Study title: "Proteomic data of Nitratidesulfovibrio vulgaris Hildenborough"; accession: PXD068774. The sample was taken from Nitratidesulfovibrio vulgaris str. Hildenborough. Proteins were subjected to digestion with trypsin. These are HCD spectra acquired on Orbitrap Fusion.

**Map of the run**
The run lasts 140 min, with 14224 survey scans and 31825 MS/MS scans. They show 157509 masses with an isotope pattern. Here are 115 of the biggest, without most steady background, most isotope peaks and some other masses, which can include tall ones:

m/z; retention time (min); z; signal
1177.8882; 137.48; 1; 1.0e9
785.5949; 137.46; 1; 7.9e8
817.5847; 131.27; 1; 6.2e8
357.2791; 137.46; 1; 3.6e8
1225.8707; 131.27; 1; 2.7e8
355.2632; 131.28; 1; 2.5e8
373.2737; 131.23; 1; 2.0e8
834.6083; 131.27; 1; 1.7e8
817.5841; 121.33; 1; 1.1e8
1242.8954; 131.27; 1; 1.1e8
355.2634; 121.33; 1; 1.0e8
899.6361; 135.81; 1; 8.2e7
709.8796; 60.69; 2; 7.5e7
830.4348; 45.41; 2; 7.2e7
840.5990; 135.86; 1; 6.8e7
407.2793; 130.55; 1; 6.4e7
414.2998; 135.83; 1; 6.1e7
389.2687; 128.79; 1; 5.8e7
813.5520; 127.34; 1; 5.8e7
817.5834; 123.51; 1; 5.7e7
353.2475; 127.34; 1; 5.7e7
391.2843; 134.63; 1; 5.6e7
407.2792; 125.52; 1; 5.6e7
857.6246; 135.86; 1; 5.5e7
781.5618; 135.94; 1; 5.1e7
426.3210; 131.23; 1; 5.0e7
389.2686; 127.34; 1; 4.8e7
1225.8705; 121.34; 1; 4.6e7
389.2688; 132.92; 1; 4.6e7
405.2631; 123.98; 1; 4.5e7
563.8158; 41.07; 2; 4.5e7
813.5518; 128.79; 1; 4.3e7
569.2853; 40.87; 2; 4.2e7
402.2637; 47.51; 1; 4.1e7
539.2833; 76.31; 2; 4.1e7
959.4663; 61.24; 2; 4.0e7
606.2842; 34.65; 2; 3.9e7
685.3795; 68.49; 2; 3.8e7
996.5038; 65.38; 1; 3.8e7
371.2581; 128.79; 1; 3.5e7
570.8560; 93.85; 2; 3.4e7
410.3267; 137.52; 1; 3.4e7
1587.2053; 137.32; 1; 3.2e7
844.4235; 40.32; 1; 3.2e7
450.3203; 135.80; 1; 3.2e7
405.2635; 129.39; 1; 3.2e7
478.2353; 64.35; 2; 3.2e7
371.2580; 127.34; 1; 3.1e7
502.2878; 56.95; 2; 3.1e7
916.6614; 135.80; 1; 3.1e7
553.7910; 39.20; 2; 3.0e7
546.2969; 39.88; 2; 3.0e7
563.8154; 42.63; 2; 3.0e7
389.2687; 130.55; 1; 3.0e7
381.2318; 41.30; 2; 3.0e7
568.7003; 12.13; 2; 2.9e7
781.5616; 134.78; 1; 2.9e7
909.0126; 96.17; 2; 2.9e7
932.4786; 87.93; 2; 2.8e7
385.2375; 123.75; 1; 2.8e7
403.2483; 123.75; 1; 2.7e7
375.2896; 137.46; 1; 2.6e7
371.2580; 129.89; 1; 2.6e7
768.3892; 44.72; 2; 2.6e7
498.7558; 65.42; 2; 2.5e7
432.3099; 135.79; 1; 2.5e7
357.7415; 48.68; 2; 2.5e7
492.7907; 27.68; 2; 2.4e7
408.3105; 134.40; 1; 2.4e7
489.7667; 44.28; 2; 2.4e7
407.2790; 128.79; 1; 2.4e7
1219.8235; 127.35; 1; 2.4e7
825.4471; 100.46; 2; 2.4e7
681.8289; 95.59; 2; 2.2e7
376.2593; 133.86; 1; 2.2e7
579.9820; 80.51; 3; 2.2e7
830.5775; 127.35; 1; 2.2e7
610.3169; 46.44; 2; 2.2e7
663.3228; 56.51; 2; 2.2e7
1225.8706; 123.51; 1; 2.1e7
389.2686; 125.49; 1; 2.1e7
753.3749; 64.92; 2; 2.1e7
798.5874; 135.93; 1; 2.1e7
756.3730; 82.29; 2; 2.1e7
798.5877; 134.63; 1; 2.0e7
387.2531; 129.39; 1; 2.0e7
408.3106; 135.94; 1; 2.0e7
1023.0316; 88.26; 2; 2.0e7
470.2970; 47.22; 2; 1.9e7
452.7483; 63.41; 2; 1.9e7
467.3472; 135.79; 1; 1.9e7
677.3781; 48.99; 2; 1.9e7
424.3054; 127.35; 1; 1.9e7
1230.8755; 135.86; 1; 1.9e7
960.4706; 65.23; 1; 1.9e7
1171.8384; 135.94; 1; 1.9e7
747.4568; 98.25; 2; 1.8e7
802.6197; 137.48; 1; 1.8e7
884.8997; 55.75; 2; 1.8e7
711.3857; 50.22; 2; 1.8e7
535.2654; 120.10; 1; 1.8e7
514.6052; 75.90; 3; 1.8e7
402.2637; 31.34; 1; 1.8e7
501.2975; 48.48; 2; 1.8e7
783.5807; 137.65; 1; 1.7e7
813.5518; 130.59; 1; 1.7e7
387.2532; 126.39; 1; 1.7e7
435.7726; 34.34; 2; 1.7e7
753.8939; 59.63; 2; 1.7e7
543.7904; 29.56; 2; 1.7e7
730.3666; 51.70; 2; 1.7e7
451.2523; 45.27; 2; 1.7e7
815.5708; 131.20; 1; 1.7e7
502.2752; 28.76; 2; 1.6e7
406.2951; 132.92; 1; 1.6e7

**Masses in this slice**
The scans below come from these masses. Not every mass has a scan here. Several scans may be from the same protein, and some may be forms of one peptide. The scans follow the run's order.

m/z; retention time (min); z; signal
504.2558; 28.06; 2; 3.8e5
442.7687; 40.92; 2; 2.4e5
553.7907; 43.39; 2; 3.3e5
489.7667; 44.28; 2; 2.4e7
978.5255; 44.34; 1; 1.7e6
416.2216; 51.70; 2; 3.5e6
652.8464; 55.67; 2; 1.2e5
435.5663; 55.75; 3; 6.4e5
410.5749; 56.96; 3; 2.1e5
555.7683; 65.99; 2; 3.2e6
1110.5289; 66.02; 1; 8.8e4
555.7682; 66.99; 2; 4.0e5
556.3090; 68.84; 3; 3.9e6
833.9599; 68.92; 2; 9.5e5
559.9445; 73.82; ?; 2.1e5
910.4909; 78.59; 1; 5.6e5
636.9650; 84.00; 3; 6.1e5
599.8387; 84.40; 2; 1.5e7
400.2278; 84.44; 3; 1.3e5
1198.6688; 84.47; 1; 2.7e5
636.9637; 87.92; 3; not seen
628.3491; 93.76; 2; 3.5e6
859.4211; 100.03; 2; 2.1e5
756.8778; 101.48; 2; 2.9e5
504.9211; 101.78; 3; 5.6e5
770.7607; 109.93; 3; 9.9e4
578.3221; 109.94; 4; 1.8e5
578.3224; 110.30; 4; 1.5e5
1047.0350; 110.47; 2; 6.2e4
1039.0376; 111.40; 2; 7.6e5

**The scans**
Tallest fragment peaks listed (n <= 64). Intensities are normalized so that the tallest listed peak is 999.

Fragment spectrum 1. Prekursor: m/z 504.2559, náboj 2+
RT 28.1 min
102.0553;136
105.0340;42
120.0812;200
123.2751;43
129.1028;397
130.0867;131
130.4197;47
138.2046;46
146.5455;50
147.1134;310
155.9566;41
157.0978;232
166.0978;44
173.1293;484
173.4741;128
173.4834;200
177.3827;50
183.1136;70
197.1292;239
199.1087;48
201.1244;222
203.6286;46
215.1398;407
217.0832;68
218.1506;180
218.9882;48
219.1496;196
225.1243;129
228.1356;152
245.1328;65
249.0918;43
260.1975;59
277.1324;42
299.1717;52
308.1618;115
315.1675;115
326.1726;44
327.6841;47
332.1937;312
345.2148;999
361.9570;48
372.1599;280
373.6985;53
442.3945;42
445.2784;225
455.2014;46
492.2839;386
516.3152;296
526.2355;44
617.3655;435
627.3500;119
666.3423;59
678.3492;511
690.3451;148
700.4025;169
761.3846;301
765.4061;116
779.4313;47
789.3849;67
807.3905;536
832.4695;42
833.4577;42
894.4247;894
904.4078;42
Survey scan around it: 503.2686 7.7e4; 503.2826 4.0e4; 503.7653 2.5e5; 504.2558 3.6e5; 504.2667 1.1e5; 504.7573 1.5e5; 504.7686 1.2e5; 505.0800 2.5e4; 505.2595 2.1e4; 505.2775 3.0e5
Marked peaks: y1 +K 147.1134, y3 +PT 345.2148, y4 +F 492.2839, y6 +GE 678.3492, y7 +E 807.3905, y8 +S 894.4247, b2 +LS 201.1244, y1-H2O 129.1028, y1-NH3 130.0867, y7-H2O 789.3849, b2-H2O 183.1136, a2 173.1293, PT internal 199.1087, SE internal 217.0832, imm E 102.0553, imm F 120.0812
Match: LSEGEFPTK
Conf.: 0.99
From: sulfate adenylyltransferase (sat, Q72CI8)

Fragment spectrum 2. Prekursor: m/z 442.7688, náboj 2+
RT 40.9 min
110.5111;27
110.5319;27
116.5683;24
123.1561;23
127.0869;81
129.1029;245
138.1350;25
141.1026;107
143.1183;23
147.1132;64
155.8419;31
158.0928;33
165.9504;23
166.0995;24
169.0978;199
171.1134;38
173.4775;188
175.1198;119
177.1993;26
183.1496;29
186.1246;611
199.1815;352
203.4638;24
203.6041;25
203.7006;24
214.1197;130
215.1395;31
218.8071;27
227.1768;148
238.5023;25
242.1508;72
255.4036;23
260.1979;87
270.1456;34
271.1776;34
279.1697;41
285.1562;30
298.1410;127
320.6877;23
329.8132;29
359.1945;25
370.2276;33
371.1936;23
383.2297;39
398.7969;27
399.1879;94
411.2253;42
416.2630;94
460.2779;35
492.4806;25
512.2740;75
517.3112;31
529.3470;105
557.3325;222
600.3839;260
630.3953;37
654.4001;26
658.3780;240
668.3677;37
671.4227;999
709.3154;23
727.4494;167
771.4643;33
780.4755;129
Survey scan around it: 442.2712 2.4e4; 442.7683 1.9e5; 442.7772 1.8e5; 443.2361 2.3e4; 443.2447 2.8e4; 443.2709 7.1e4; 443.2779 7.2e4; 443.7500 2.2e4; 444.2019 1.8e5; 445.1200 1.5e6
Marked peaks: y1 +R 175.1198, y3 +QL 416.2630, y4 +L 529.3470, y5 +A 600.3839, y6 +A 671.4227, b2 +NV 214.1197, b3 +A 285.1562, y1-NH3 158.0928, y2-NH3 271.1776, y6-NH3 654.4001, a2 186.1246, VA-CO internal 143.1183, VA internal 171.1134, LQ internal 242.1508
Match: NVAALQLR
Conf.: 0.99
From: sulfate adenylyltransferase (sat, Q72CI8)

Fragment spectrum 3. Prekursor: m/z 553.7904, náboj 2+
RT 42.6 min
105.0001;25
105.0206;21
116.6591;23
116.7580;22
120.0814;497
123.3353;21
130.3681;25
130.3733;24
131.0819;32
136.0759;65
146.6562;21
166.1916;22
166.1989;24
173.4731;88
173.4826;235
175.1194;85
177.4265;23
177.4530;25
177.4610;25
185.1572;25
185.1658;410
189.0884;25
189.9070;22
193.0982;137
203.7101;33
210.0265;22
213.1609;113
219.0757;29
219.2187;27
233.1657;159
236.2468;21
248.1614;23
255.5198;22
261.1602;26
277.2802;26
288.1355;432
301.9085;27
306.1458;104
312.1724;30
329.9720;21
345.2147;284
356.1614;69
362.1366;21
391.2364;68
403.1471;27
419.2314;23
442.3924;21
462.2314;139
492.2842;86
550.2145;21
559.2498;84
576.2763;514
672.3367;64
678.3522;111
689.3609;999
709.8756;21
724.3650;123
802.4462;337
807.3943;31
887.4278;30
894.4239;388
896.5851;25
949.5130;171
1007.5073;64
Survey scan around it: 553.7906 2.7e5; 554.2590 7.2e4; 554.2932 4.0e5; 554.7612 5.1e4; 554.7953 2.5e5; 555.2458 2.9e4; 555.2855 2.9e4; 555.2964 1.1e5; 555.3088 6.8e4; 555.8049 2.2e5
Against scan 1, the neutral mass is about 99.07 Da heavier. The peaks in common include that scan's y3, y4, y6, y7 and y8.
Marked peaks: y2 +TK 248.1614, y3 +P 345.2147, y4 +F 492.2842, y6 +GE 678.3522, y7 +E 807.3943, y8 +S 894.4239, y9 +L 1007.5073, b2 +VL 213.1609, a2 185.1658, SEGE internal 403.1471, imm F 120.0814
Match: VLSEGEFPTK
Conf.: 0.99
From: sulfate adenylyltransferase (sat, Q72CI8)
Probably co-isolated: GTFIINGTER (2+, m/z 554.29): y1 175.1194, b3 306.1458, b4 419.2314, y4 462.2314, y5 576.2763, y6 689.3609, y7 802.4462, y8 949.5130

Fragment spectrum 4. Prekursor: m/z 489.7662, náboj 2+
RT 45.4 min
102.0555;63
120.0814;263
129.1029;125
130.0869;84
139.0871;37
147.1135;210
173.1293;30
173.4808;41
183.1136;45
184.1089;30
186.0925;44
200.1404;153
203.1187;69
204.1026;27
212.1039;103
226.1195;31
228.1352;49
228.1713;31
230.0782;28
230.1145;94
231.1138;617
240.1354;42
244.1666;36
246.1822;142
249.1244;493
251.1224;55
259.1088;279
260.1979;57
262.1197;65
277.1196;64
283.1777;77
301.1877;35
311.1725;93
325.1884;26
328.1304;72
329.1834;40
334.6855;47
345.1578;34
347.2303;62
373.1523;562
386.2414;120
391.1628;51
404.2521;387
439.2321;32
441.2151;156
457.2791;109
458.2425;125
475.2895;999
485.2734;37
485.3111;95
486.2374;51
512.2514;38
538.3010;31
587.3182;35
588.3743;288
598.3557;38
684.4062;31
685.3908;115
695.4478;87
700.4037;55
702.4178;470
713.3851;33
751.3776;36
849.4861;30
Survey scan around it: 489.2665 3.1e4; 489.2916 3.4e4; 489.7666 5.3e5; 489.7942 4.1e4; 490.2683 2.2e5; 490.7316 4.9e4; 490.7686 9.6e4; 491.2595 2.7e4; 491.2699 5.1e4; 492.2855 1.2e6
Marked peaks: y1 +K 147.1135, y2 +V 246.1822, y3 +T 347.2303, y4 +G 404.2521, y5 +A 475.2895, y6 +I 588.3743, y7 +N 702.4178, y8 +F 849.4861, b2 +EF 277.1196, b3 +N 391.1628, y1-H2O 129.1029, y1-NH3 130.0869, y2-H2O 228.1713, y4-H2O 386.2414, y5-H2O 457.2791, y7-H2O 684.4062, y7-NH3 685.3908, b2-H2O 259.1088, b3-H2O 373.1523, b4-H2O 486.2374, a1 102.0555, a2 249.1244, NI-CO internal 200.1404, AGT-H2O internal 212.1039, NI internal 228.1352, AGT internal 230.1145, FN internal 262.1197, AGTV internal 329.1834, imm F 120.0814
Match: EFNIAGTVK
Conf.: 0.99
From: sulfate adenylyltransferase (sat, Q72CI8)

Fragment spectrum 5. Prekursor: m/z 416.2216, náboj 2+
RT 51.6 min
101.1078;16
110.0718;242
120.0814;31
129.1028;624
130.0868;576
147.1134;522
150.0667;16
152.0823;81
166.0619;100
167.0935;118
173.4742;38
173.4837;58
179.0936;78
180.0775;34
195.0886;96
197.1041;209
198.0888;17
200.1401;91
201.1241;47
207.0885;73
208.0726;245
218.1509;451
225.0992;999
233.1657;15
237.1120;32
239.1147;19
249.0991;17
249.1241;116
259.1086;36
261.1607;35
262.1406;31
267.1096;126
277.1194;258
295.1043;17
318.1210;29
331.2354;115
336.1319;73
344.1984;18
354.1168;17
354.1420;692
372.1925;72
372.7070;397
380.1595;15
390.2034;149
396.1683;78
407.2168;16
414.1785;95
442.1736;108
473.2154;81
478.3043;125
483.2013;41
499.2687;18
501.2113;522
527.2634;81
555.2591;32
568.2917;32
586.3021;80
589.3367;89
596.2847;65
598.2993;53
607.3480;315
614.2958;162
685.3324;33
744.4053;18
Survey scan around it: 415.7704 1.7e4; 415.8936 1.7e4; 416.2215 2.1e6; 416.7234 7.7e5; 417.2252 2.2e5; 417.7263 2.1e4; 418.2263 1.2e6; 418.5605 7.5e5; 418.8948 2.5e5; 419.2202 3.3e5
Marked peaks: y1 +K 147.1134, y2 +A 218.1509, y3 +L 331.2354, y4 +F 478.3043, y5 +E 607.3480, y6 +H 744.4053, y6++ 372.7070, b2 +SH 225.0992, b3 +E 354.1420, b4 +F 501.2113, b5 +L 614.2958, b6 +A 685.3324, y1-H2O 129.1028, y1-NH3 130.0868, y2-H2O 200.1401, y2-NH3 201.1241, y5-H2O 589.3367, b2-H2O 207.0885, b3-H2O 336.1319, b4-H2O 483.2013, b5-H2O 596.2847, a2 197.1041, a4 473.2154, a5 586.3021, p-H2O++ 407.2168, FL-CO internal 233.1657, HE-CO internal 239.1147, HE-H2O internal 249.0991, EF-CO internal 249.1241, EF-H2O internal 259.1086, FL internal 261.1607, HE internal 267.1096, EF internal 277.1194, EFL-H2O internal 372.1925, EFL internal 390.2034, HEF-H2O internal 396.1683, HEF internal 414.1785, HEFL internal 527.2634, imm K 101.1078, imm H 110.0718, imm F 120.0814
Match: SHEFLAK
Conf.: 0.99
From: sulfate adenylyltransferase (sat, Q72CI8)

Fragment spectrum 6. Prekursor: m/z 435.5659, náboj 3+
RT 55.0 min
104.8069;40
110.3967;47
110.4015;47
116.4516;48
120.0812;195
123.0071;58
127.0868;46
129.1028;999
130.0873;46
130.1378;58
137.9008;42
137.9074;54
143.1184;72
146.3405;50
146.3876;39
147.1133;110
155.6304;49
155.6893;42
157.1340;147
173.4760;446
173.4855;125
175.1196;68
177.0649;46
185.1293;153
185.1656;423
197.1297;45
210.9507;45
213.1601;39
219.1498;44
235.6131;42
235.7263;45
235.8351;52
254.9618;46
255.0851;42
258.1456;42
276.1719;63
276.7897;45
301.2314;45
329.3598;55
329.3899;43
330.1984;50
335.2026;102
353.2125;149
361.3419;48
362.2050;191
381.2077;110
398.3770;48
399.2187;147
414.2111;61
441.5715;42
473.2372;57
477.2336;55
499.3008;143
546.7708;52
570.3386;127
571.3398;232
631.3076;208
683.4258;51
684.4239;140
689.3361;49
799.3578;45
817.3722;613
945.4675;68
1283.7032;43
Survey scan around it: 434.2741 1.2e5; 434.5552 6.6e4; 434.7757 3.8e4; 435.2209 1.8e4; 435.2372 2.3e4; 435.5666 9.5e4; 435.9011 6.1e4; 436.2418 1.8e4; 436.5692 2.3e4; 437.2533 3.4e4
Marked peaks: y1 +K 147.1133, y3 +SQ 362.2050, y4 +D 477.2336, y6 +GP 631.3076, y8 +GE 817.3722, y9 +K 945.4675, y9++ 473.2372, y10++ +F 546.7708, b2 +LV 213.1601, y1-H2O 129.1028, y1-NH3 130.0873, y2-NH3 258.1456, y8-H2O 799.3578, a2 185.1656, imm F 120.0812
Match: LVFKGEGPDSQK
Conf.: 0.99
From: sulfate adenylyltransferase (sat, Q72CI8)

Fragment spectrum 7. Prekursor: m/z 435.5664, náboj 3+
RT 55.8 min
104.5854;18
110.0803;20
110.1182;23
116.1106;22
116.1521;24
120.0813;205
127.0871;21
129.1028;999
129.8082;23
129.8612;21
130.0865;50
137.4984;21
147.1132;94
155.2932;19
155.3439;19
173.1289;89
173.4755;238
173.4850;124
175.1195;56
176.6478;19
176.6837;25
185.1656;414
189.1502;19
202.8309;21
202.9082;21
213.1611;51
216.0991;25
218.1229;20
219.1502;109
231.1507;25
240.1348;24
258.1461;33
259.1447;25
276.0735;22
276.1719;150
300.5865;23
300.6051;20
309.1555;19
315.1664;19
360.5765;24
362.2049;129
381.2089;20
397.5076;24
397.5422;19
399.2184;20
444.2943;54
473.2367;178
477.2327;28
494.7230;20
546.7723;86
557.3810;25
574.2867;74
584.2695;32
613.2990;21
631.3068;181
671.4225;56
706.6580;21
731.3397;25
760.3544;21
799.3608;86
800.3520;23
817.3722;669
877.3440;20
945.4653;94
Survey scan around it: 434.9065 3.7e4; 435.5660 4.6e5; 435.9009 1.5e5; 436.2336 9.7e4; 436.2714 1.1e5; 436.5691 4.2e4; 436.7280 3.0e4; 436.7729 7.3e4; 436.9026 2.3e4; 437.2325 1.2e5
Same precursor as scan 6. Shared peaks include that scan's y1, y3, y4, y6, y8, y9, y9++ and y10++.
Marked peaks: y1 +K 147.1132, y3 +SQ 362.2049, y4 +D 477.2327, y5 +P 574.2867, y6 +G 631.3068, y7 +E 760.3544, y8 +G 817.3722, y9 +K 945.4653, y9++ 473.2367, y10++ +F 546.7723, b2 +LV 213.1611, y1-H2O 129.1028, y1-NH3 130.0865, y2-NH3 258.1461, y6-H2O 613.2990, y8-H2O 799.3608, y8-NH3 800.3520, a2 185.1656, SQ internal 216.0991, FK internal 276.1719, KGE internal 315.1664, imm F 120.0813
Match: LVFKGEGPDSQK
Conf.: 0.99
From: sulfate adenylyltransferase (sat, Q72CI8)

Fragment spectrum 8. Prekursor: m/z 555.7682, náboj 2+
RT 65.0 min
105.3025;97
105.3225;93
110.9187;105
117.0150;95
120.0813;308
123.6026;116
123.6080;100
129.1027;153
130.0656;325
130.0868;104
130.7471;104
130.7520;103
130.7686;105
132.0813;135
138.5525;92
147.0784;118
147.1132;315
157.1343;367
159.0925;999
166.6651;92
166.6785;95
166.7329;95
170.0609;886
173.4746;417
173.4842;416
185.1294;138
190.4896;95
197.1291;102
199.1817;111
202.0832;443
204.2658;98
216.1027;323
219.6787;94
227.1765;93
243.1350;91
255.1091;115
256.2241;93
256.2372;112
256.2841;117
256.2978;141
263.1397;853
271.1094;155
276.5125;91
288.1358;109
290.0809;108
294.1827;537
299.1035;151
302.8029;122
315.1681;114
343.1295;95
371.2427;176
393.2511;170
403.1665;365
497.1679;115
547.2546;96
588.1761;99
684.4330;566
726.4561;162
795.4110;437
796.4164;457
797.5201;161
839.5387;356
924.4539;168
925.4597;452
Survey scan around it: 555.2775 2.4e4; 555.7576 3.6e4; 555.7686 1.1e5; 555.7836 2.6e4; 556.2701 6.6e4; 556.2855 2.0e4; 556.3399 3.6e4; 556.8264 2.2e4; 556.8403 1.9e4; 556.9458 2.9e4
Marked peaks: y1 +K 147.1132, y2 +F 294.1827, y3 +V 393.2511, y6 +C[Carbamidomethyl]EL 795.4110, y7 +E 924.4539, y1-H2O 129.1027, y1-NH3 130.0868, a2 288.1358, p-NH3++ 547.2546, C[Carbamidomethyl]EL internal 403.1665, imm F 120.0813, imm W 159.0925
Match: WEC[Carbamidomethyl]ELVFK
Conf.: 0.99
From: sulfate adenylyltransferase (sat, Q72CI8)

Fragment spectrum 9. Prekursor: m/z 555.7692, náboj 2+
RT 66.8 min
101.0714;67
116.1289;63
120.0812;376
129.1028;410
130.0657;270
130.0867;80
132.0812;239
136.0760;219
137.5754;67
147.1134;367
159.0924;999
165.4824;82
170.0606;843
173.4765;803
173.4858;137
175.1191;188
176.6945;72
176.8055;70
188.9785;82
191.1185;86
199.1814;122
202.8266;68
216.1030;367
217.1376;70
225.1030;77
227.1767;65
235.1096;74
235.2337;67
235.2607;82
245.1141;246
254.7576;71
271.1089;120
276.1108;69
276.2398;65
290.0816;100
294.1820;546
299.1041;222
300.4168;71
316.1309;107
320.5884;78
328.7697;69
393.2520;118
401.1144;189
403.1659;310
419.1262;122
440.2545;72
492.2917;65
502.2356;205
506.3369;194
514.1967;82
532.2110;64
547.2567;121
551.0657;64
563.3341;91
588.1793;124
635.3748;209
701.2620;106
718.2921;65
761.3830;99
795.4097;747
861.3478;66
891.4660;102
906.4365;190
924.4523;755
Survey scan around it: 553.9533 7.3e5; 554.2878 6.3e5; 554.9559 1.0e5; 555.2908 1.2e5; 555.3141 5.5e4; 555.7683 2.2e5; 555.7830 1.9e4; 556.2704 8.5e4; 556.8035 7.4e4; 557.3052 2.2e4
Same precursor as scan 8, but 2 min later. Shared peaks include that scan's y1, y2, y3, y6 and y7.
Marked peaks: y1 +K 147.1134, y2 +F 294.1820, y3 +V 393.2520, y4 +L 506.3369, y5 +E 635.3748, y6 +C[Carbamidomethyl] 795.4097, y7 +E 924.4523, b2 +WE 316.1309, b5 +C[Carbamidomethyl]EL 718.2921, y1-H2O 129.1028, y1-NH3 130.0867, y7-H2O 906.4365, p-NH3++ 547.2567, EC[Carbamidomethyl]E-H2O internal 401.1144, C[Carbamidomethyl]EL internal 403.1659, EC[Carbamidomethyl]E internal 419.1262, C[Carbamidomethyl]ELV internal 502.2356, EC[Carbamidomethyl]EL internal 532.2110, imm F 120.0812, imm W 159.0924
Match: WEC[Carbamidomethyl]ELVFK
Conf.: 0.99
From: sulfate adenylyltransferase (sat, Q72CI8)

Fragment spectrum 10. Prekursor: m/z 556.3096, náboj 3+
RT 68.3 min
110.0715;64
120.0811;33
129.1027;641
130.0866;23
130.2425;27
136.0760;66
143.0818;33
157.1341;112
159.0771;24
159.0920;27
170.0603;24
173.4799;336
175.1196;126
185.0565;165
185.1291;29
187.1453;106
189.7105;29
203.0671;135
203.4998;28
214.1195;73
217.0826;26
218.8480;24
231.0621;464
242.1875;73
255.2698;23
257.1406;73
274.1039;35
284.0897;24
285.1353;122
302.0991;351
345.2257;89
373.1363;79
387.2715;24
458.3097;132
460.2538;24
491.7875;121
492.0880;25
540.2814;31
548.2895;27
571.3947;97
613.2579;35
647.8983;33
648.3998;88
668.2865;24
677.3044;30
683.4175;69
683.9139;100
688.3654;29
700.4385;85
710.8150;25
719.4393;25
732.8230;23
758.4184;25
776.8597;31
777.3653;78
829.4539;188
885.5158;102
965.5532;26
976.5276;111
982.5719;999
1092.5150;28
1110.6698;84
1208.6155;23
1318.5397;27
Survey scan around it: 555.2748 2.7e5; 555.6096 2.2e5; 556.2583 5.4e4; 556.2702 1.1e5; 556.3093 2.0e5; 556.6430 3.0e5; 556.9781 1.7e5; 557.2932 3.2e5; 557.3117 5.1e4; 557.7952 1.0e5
Marked peaks: y1 +R 175.1196, y3 +LV 387.2715, y4 +A 458.3097, y5 +I 571.3947, y6 +E 700.4385, y8 +GQ 885.5158, y9 +P 982.5719, y9++ 491.7875, y10 +K 1110.6698, y12++ +AI 647.8983, y13++ +A 683.4175, b2 +DD 231.0621, b3 +A 302.0991, b4 +A 373.1363, y9-NH3 965.5532, b3-H2O 284.0897, b14-H2O++ 688.3654, a2 203.0671, a3 274.1039, AA internal 143.0818, AI-CO internal 157.1341, AI internal 185.1291, AAA internal 214.1195, IK internal 242.1875, y13++ 13C 683.9139
Match: DDAAAIKPGQEIALVR
Conf.: 0.99
From: sulfate adenylyltransferase (sat, Q72CI8)
Probably co-isolated: HFAQADVLGR (2+, m/z 557.29): b2 285.1353, y3 345.2257, y7 758.4184, y8 829.4539, y9 976.5276

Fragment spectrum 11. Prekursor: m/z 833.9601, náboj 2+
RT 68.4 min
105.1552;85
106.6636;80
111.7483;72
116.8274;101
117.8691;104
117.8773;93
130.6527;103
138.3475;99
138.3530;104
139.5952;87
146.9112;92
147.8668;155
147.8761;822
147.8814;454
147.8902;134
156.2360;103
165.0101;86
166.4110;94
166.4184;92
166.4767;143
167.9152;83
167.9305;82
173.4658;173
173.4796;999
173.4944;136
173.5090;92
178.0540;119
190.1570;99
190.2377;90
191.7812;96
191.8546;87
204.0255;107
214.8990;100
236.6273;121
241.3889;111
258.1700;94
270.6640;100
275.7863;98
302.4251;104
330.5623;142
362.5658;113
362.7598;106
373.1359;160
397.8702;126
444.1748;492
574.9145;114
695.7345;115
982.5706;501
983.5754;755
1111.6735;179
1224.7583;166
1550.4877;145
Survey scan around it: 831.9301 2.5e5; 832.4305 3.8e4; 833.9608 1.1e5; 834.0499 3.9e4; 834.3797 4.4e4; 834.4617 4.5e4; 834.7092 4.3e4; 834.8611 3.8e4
Marked peaks: y9 982.5706, b4 373.1359, b5 +A 444.1748
Match: DDAAAIKPGQEIALVR
Conf.: 0.60
Competing matches: other 0.40
From: sulfate adenylyltransferase (sat, Q72CI8), if the peptide is right

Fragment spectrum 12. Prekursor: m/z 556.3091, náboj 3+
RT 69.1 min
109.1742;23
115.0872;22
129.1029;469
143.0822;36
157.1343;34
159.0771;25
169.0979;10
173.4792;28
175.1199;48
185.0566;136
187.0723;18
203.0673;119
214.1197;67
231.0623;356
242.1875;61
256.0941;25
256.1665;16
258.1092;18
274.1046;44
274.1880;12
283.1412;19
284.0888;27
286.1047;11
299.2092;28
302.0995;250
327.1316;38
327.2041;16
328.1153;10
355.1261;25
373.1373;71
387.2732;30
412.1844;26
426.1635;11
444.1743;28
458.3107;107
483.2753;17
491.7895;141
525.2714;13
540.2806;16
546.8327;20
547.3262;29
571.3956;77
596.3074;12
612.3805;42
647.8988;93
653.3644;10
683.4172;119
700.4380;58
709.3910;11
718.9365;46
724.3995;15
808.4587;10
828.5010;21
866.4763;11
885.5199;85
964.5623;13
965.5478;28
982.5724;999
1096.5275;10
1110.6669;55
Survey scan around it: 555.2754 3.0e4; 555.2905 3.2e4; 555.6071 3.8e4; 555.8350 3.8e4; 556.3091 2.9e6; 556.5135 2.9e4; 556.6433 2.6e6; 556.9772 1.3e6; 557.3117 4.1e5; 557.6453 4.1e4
The same precursor as scan 10. Shared peaks include scan 10's y5, y6, y8, y9, y9++, y10, y12++ and y13++.
Marked peaks: y1 +R 175.1199, y2 +V 274.1880, y3 +L 387.2732, y4 +A 458.3107, y5 +I 571.3956, y6 +E 700.4380, y7 +Q 828.5010, y8 +G 885.5199, y9 +P 982.5724, y9++ 491.7895, y10 +K 1110.6669, y11++ +I 612.3805, y12++ +A 647.8988, y13++ +A 683.4172, y14++ +A 718.9365, b2 +DD 231.0623, b3 +A 302.0995, b4 +A 373.1373, b5 +A 444.1743, b11 1096.5275, y9-H2O 964.5623, y9-NH3 965.5478, y9-NH3++ 483.2753, y10-H2O++ 546.8327, y10-NH3++ 547.3262, b3-H2O 284.0888, b4-H2O 355.1261, b5-H2O 426.1635, b12-H2O++ 596.3074, a2 203.0673, a3 274.1046, AA-CO internal 115.0872, AA internal 143.0822, DA-CO internal 159.0771, DA internal 187.0723, AAA internal 214.1197, IK internal 242.1875, AAI internal 256.1665, QE internal 258.1092, PGQ internal 283.1412, AAAI internal 327.2041, PGQE internal 412.1844, PGQEI internal 525.2714
Match: DDAAAIKPGQEIALVR
Conf.: 0.99
From: sulfate adenylyltransferase (sat, Q72CI8)

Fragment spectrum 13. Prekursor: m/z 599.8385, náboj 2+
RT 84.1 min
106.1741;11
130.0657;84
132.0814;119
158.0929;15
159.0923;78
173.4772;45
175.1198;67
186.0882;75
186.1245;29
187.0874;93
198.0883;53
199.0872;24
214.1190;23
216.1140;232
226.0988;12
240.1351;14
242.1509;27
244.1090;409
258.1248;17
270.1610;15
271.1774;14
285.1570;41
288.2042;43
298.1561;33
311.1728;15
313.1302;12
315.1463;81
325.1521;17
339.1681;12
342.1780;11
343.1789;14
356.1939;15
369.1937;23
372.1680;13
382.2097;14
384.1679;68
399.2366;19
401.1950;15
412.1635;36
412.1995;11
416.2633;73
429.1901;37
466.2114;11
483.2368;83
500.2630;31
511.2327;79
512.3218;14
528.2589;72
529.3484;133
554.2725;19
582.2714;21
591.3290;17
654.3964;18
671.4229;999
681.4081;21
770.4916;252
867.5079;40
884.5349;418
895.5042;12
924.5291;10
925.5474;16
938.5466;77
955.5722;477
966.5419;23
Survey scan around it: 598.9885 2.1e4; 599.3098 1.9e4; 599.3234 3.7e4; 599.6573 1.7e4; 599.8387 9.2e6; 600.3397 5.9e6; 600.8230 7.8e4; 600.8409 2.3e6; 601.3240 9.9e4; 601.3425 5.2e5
Relative to scan 2, the neutral mass is about 314.14 Da heavier. The peaks in common include scan 2's y1, y3, y4 and y6. Shifted by that mass: scan 2's b2 to 528.2589 (b5 here).
Marked peaks: y1 +R 175.1198, y2 +L 288.2042, y3 +Q 416.2633, y4 +L 529.3484, y6 +AA 671.4229, y7 +V 770.4916, y8 +N 884.5349, y9 +A 955.5722, b2 +GW 244.1090, b3 +A 315.1463, b4 +N 429.1901, b5 +V 528.2589, y1-NH3 158.0929, y2-NH3 271.1774, y3-NH3 399.2366, y4-NH3 512.3218, y6-NH3 654.3964, y8-NH3 867.5079, y9-NH3 938.5466, b2-H2O 226.0988, b4-NH3 412.1635, b5-NH3 511.2327, b6-NH3 582.2714, a2 216.1140, a4 401.1950, a5 500.2630, p-NH3++ 591.3290, AN internal 186.0882, NV-CO internal 186.1245, NV internal 214.1190, LQ internal 242.1509, WA internal 258.1248, ANV internal 285.1570, ANVA internal 356.1939, WAN internal 372.1680, imm W 159.0923
Match: GWANVAALQLR
Conf.: 0.99
From: sulfate adenylyltransferase (sat, Q72CI8)

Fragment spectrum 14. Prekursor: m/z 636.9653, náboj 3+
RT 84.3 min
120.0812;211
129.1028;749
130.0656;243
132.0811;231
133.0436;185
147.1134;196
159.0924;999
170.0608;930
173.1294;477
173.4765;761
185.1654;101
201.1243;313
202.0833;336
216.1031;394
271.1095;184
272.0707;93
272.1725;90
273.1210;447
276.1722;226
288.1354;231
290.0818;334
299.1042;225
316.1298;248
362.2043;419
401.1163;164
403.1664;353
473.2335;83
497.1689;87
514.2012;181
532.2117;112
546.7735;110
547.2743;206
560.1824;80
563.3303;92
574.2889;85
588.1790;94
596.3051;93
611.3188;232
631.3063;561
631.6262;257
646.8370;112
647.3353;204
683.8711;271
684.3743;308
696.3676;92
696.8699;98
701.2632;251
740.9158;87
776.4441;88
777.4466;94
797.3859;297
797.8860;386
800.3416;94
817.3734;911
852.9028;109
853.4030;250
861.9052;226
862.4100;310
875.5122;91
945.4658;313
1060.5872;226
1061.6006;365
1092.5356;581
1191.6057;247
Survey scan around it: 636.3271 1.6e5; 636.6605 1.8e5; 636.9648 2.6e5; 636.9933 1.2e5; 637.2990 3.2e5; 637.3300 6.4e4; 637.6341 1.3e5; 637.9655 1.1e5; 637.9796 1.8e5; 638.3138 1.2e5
Relative to scan 7, the neutral mass is about 604.20 Da heavier. The peaks in common include scan 7's y1, y3, y5, y6, y8, y9 and y9++.
Marked peaks: y1 +K 147.1134, y3 +SQ 362.2043, y5 +PD 574.2889, y6 +G 631.3063, y8 +GE 817.3734, y9 +K 945.4658, y9++ 473.2335, y11 +VF 1191.6057, y11++ 596.3051, y14++ +C[Carbamidomethyl]EL 797.3859, y15++ +E 861.9052, b2 +WE 316.1298, y1-H2O 129.1028, y8-NH3 800.3416, y15-H2O++ 852.9028, a2 288.1354, C[Carbamidomethyl]EL internal 403.1664, EC[Carbamidomethyl]EL internal 532.2117, imm F 120.0812, imm C(cam) 133.0436, imm W 159.0924, y14++ 13C 797.8860, y15++ 13C 862.4100
Match: WEC[Carbamidomethyl]ELVFKGEGPDSQK
Conf.: 0.99
From: sulfate adenylyltransferase (sat, Q72CI8)
Probably co-isolated: SNAMLVAC[Carbamidomethyl]GGAVNVYKPR (3+, m/z 636.33): b2 202.0833, y2 272.1725, b3 273.1210, y4 563.3303, y6 776.4441, y7 875.5122, y10 1060.5872

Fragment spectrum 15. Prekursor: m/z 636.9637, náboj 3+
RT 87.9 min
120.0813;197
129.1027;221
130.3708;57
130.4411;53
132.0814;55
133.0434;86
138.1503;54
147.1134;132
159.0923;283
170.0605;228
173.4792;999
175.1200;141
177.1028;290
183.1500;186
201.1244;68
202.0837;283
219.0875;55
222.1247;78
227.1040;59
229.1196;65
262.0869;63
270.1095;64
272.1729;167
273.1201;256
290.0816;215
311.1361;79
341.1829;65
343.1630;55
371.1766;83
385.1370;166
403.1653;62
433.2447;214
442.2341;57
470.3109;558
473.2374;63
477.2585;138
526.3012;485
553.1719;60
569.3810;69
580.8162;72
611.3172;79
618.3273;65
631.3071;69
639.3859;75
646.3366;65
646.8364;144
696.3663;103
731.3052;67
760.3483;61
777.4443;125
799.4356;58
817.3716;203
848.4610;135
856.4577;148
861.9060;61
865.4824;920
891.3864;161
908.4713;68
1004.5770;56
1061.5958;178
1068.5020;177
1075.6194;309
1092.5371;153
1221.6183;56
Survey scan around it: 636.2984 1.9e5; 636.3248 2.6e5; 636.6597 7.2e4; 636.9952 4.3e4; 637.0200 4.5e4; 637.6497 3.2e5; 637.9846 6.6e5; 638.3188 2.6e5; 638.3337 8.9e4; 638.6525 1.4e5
The same precursor as scan 14, but 4 min later. Recurring here: scan 14's y1, y6, y8, y9++ and y15++.
Marked peaks: y1 +K 147.1134, y6 631.3071, y7 +E 760.3483, y8 +G 817.3716, y9++ +K 473.2374, y15++ 861.9060, y1-H2O 129.1027, imm F 120.0813, imm C(cam) 133.0434, imm W 159.0923
Match: WEC[Carbamidomethyl]ELVFKGEGPDSQK
Conf.: 0.90
From: sulfate adenylyltransferase (sat, Q72CI8)

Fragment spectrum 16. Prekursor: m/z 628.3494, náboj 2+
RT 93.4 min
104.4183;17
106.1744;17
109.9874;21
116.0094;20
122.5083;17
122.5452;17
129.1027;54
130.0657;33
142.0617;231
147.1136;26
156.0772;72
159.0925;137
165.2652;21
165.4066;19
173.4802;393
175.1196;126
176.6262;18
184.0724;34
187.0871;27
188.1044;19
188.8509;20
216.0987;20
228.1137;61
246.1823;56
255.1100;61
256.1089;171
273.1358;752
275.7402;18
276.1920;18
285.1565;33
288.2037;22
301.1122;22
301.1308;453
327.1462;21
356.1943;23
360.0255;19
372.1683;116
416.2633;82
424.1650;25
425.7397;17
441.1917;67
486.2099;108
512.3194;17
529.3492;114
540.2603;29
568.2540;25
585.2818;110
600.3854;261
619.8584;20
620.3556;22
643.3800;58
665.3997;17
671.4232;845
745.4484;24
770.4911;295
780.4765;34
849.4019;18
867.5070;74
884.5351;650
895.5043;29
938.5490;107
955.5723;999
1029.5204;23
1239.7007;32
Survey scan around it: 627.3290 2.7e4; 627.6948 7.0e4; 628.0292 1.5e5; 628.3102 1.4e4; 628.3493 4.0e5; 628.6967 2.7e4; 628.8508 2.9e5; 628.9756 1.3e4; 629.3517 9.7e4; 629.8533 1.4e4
Compared with scan 13, the neutral mass is about 57.02 Da heavier. Shared peaks include scan 13's y1, y2, y3, y4, y6, y7, y8 and y9. Shifted by that mass: that scan's b2 to 301.1308, b3 to 372.1683, b4 to 486.2099, b5 to 585.2818.
Marked peaks: y1 +R 175.1196, y2 +L 288.2037, y3 +Q 416.2633, y4 +L 529.3492, y5 +A 600.3854, y6 +A 671.4232, y7 +V 770.4911, y8 +N 884.5351, y9 +A 955.5723, b2 +[Carbamidomethyl]-GW 301.1308, b3 +A 372.1683, b4 +N 486.2099, b5 +V 585.2818, y4-NH3 512.3194, y8-NH3 867.5070, y9-NH3 938.5490, b5-NH3 568.2540, a2 273.1358, ANV internal 285.1565, ANVA internal 356.1943, imm W 159.0925
Match: [Carbamidomethyl]-GWANVAALQLR
Conf.: 0.65
Competing matches: other 0.35
From: sulfate adenylyltransferase (sat, Q72CI8), if the peptide is right

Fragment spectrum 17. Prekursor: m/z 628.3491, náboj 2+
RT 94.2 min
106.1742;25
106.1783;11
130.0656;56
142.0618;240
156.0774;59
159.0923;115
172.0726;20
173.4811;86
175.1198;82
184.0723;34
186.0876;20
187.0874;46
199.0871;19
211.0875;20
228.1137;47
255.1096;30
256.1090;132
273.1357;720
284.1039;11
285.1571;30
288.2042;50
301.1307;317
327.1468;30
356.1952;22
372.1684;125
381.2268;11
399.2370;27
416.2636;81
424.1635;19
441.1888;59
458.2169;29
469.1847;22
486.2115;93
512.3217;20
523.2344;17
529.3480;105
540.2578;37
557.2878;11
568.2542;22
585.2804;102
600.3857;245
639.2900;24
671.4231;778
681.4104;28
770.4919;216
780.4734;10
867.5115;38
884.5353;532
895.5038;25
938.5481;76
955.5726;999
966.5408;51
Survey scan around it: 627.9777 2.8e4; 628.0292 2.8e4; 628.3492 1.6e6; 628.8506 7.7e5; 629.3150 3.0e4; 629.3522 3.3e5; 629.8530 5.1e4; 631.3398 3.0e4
Marked peaks: y1 +R 175.1198, y2 +L 288.2042, y3 +Q 416.2636, y4 +L 529.3480, y5 +A 600.3857, y6 +A 671.4231, y7 +V 770.4919, y8 +N 884.5353, y9 +A 955.5726, b2 +[Carbamidomethyl]-GW 301.1307, b3 +A 372.1684, b4 +N 486.2115, b5 +V 585.2804, y3-NH3 399.2370, y4-NH3 512.3217, y8-NH3 867.5115, y9-NH3 938.5481, b4-NH3 469.1847, b5-NH3 568.2542, b6-NH3 639.2900, a2 273.1357, a4 458.2169, a5 557.2878, AN internal 186.0876, ANV internal 285.1571, ANVA internal 356.1952, imm W 159.0923
Match: [Carbamidomethyl]-GWANVAALQLR
Conf.: 0.50
Competing matches: other 0.50
From: sulfate adenylyltransferase (sat, Q72CI8), if the peptide is right

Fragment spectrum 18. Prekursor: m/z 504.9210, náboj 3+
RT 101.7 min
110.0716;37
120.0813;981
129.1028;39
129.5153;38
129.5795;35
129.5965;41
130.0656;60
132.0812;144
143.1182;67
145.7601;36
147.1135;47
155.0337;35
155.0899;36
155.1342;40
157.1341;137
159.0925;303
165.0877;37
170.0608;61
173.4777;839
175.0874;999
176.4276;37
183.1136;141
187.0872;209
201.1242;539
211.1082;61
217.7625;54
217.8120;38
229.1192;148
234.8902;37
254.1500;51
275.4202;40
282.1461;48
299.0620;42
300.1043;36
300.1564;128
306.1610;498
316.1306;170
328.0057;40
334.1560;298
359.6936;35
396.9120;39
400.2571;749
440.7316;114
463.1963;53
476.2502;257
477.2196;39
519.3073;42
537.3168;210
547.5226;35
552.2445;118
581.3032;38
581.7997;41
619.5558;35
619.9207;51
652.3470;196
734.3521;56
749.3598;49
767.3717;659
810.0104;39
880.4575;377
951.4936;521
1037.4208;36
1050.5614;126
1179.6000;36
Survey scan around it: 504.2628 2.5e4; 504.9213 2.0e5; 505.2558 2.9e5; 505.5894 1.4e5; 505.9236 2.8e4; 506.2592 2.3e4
Marked peaks: y1 +K 147.1135, y4 +PGV 400.2571, y5 +H 537.3168, y6 +D 652.3470, y7 +D 767.3717, y8 +L 880.4575, y8++ 440.7316, y9 +A 951.4936, y9++ 476.2502, y10 +V 1050.5614, y11 +E 1179.6000, b2 +FW 334.1560, b3 +E 463.1963, y1-H2O 129.1028, y7-H2O 749.3598, y11-H2O++ 581.3032, a2 306.1610, EV-CO internal 201.1242, EV-H2O internal 211.1082, EV internal 229.1192, PGV internal 254.1500, EVA-H2O internal 282.1461, EVA internal 300.1564, WE internal 316.1306, imm H 110.0716, imm F 120.0813, imm W 159.0925, y11-H2O++ 13C 581.7997
Match: FWEVALDDHPGVK
Conf.: 0.99
From: sulfate adenylyltransferase (sat, Q72CI8)

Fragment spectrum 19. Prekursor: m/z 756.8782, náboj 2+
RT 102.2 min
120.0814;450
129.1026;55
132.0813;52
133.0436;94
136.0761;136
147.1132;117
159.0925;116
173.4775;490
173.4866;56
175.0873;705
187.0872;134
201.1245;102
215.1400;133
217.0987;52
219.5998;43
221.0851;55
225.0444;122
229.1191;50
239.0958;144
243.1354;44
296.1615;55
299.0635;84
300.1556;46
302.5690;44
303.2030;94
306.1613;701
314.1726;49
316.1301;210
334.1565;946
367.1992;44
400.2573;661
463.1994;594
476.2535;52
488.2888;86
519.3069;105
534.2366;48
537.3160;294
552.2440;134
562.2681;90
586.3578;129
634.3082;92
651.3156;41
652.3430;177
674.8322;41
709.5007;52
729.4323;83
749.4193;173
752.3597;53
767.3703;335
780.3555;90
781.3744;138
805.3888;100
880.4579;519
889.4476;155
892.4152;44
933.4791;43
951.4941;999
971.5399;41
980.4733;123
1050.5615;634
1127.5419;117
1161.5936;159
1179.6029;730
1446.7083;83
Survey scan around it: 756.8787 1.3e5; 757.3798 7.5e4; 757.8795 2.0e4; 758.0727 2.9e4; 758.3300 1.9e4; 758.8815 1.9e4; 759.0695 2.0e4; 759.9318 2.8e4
Same neutral mass as scan 18, in a different charge state and at about the same time. Shared peaks include scan 18's y5, y6, y7, y8, y9, y9++, y10 and y11.
Marked peaks: y1 +K 147.1132, y3 +GV 303.2030, y4 +P 400.2573, y5 +H 537.3160, y6 +D 652.3430, y7 +D 767.3703, y8 +L 880.4579, y9 +A 951.4941, y9++ 476.2535, y10 +V 1050.5615, y11 +E 1179.6029, b2 +FW 334.1565, b3 +E 463.1994, b4 +V 562.2681, y1-H2O 129.1026, y9-H2O 933.4791, y11-H2O 1161.5936, a2 306.1613, EV-CO internal 201.1245, EV internal 229.1191, EVA internal 300.1556, WE internal 316.1301, imm F 120.0814, imm W 159.0925
Match: FWEVALDDHPGVK
Conf.: 0.99
From: sulfate adenylyltransferase (sat, Q72CI8)

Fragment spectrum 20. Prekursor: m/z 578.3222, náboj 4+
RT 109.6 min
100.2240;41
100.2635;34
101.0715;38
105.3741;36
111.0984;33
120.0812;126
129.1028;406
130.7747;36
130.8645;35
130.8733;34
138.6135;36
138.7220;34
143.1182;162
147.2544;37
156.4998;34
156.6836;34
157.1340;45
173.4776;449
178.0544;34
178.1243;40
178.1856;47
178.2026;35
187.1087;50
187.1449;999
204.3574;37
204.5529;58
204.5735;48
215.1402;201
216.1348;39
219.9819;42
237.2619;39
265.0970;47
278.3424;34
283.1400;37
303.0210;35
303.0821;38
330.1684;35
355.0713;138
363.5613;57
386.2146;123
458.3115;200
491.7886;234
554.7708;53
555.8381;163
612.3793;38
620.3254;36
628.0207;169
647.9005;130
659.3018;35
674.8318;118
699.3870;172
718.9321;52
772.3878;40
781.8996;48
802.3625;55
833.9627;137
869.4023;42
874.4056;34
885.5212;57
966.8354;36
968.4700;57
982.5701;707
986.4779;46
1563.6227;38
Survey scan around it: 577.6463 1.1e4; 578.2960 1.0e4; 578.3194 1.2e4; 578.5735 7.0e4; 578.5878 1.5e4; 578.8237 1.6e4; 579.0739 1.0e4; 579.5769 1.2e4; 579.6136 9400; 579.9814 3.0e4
Relative to scan 10, the neutral mass is about 643.35 Da heavier. Shared peaks include that scan's y4, y8, y9, y9++ and y12++.
Marked peaks: y4 458.3115, y8 885.5212, y9 +P 982.5701, y9++ 491.7886, y10++ +K 555.8381, y11++ +I 612.3793, y12++ +A 647.9005, y14++ +AA 718.9321, y16++ +DD 833.9627, y18+++ +SK 628.0207, y20+++ +DV 699.3870, b2 +TL 215.1402, b3 +D 330.1684, a2 187.1449, VS internal 187.1087, SK internal 216.1348, PGQ internal 283.1400, imm Q 101.0715
Match: TLDVSKDDAAAIKPGQEIALVR
Conf.: 0.99
From: sulfate adenylyltransferase (sat, Q72CI8)

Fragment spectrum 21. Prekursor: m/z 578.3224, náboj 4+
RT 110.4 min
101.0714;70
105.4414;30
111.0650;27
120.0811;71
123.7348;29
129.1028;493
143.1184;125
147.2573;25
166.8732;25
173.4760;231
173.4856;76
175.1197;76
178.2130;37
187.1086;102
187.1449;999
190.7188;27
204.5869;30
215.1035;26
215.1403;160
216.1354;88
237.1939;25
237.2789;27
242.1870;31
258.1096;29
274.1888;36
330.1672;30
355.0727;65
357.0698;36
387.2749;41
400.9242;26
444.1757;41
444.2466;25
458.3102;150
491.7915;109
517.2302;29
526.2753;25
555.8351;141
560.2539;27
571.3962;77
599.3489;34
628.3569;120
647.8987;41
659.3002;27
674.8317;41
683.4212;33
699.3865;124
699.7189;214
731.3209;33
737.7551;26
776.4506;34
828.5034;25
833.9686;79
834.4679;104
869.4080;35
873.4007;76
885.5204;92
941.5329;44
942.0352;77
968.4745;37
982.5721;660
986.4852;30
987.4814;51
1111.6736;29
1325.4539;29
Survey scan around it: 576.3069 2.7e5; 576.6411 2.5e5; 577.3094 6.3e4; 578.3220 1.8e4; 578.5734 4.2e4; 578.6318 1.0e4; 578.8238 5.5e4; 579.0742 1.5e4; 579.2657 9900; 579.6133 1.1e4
Same precursor as scan 20. Shared peaks include scan 20's y4, y8, y9, y9++, y10++, y12++, y16++ and y20+++.
Marked peaks: y1 +R 175.1197, y2 +V 274.1888, y3 +L 387.2749, y4 +A 458.3102, y5 +I 571.3962, y7 +QE 828.5034, y8 +G 885.5204, y9 +P 982.5721, y9++ 491.7915, y10++ +K 555.8351, y12++ +AI 647.8987, y13++ +A 683.4212, y15++ +DA 776.4506, y16++ +D 833.9686, y18++ +SK 941.5329, y20+++ +DV 699.3865, b2 +TL 215.1403, b3 +D 330.1672, a2 187.1449, VS internal 187.1086, DV internal 215.1035, SK internal 216.1354, IK internal 242.1870, QE internal 258.1096, imm Q 101.0714, y20+++ 13C 699.7189, y16++ 13C 834.4679, y18++ 13C 942.0352
Match: TLDVSKDDAAAIKPGQEIALVR
Conf.: 0.99
From: sulfate adenylyltransferase (sat, Q72CI8)

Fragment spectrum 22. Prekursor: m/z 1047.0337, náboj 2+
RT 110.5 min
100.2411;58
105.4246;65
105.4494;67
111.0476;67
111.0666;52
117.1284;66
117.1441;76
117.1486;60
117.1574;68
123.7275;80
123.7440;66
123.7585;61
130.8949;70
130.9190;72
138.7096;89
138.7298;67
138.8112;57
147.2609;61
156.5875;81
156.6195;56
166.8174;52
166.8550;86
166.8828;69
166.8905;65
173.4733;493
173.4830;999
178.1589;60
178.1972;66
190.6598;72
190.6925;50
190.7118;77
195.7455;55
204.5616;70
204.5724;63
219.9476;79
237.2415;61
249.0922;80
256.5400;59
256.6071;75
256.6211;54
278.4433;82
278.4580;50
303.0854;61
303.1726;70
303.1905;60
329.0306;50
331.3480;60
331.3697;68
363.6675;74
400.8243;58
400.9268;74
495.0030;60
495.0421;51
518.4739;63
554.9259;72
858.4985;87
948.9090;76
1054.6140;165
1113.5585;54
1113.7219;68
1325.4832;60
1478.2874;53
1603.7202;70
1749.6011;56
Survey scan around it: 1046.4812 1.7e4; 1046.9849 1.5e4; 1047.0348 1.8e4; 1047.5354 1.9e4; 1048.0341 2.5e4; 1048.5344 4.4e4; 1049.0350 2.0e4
Marked peaks: y8 858.4985, y10 +PV 1054.6140, b2 +M[Oxidation]T 249.0922
Match: M[Oxidation]TLADGTFWPVPVTLDVSK
Conf.: 0.60
Competing matches: other 0.40
From: sulfate adenylyltransferase (sat, Q72CI8), if the peptide is right

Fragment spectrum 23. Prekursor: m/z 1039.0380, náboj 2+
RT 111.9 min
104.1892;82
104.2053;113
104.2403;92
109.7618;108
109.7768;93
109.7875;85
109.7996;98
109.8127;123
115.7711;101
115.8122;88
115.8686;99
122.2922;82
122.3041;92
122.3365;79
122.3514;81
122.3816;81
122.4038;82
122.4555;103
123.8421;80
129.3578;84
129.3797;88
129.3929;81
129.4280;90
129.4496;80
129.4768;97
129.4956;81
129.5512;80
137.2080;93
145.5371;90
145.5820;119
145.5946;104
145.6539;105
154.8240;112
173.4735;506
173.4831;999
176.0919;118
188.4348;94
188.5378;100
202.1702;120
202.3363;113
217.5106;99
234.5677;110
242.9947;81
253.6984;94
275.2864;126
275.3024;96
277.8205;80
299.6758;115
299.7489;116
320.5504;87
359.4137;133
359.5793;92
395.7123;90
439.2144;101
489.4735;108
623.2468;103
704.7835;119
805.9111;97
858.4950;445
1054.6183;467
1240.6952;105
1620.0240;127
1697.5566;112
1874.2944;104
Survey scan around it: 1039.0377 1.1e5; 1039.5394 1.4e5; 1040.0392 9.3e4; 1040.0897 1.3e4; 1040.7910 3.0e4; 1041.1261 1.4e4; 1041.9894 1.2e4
Marked peaks: y8 858.4950, y10 +PV 1054.6183, y11 +W 1240.6952
Match: MTLADGTFWPVPVTLDVSK
Conf.: 0.60
Competing matches: other 0.40
From: sulfate adenylyltransferase (sat, Q72CI8), if the peptide is right

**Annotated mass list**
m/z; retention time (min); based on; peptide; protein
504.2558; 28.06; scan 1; LSEGEFPTK; sat
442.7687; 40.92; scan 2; NVAALQLR; sat
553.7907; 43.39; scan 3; VLSEGEFPTK; sat
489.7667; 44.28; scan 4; EFNIAGTVK; sat
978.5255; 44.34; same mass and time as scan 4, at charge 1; EFNIAGTVK; sat
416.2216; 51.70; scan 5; SHEFLAK; sat
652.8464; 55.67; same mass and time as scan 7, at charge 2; LVFKGEGPDSQK; sat
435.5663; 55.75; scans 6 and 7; LVFKGEGPDSQK; sat
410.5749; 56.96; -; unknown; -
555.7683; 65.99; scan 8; WEC[Carbamidomethyl]ELVFK; sat
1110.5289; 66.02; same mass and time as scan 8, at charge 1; WEC[Carbamidomethyl]ELVFK; sat
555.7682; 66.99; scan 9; WEC[Carbamidomethyl]ELVFK; sat
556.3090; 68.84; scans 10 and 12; DDAAAIKPGQEIALVR; sat
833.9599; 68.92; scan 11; DDAAAIKPGQEIALVR (uncertain); sat, if the peptide is right
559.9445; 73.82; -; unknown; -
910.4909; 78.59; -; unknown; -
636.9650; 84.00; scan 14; WEC[Carbamidomethyl]ELVFKGEGPDSQK; sat
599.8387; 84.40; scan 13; GWANVAALQLR; sat
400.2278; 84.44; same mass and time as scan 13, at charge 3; GWANVAALQLR; sat
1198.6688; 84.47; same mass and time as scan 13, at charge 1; GWANVAALQLR; sat
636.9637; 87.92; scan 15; WEC[Carbamidomethyl]ELVFKGEGPDSQK; sat
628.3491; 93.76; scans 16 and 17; [Carbamidomethyl]-GWANVAALQLR (uncertain); sat, if the peptide is right
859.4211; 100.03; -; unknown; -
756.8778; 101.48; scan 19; FWEVALDDHPGVK; sat
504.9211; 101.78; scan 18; FWEVALDDHPGVK; sat
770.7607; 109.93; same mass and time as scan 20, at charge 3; TLDVSKDDAAAIKPGQEIALVR; sat
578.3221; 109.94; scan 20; TLDVSKDDAAAIKPGQEIALVR; sat
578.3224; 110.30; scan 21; TLDVSKDDAAAIKPGQEIALVR; sat
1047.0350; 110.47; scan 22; M[Oxidation]TLADGTFWPVPVTLDVSK (uncertain); sat, if the peptide is right
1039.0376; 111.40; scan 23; MTLADGTFWPVPVTLDVSK (uncertain); sat, if the peptide is right

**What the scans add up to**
- Scans 1, 2, 3, 4, 5, 6, 7, 8, 9, 10, 12, 13, 14, 15, 18, 19, 20 and 21: 12 peptides of sulfate adenylyltransferase (sat, Q72CI8). These scans cover residues 86-107, 130-158, 165-183, 202-212 and 218-224 of its 427 residues. Scans 11, 16, 17, 22 and 23 may belong here too.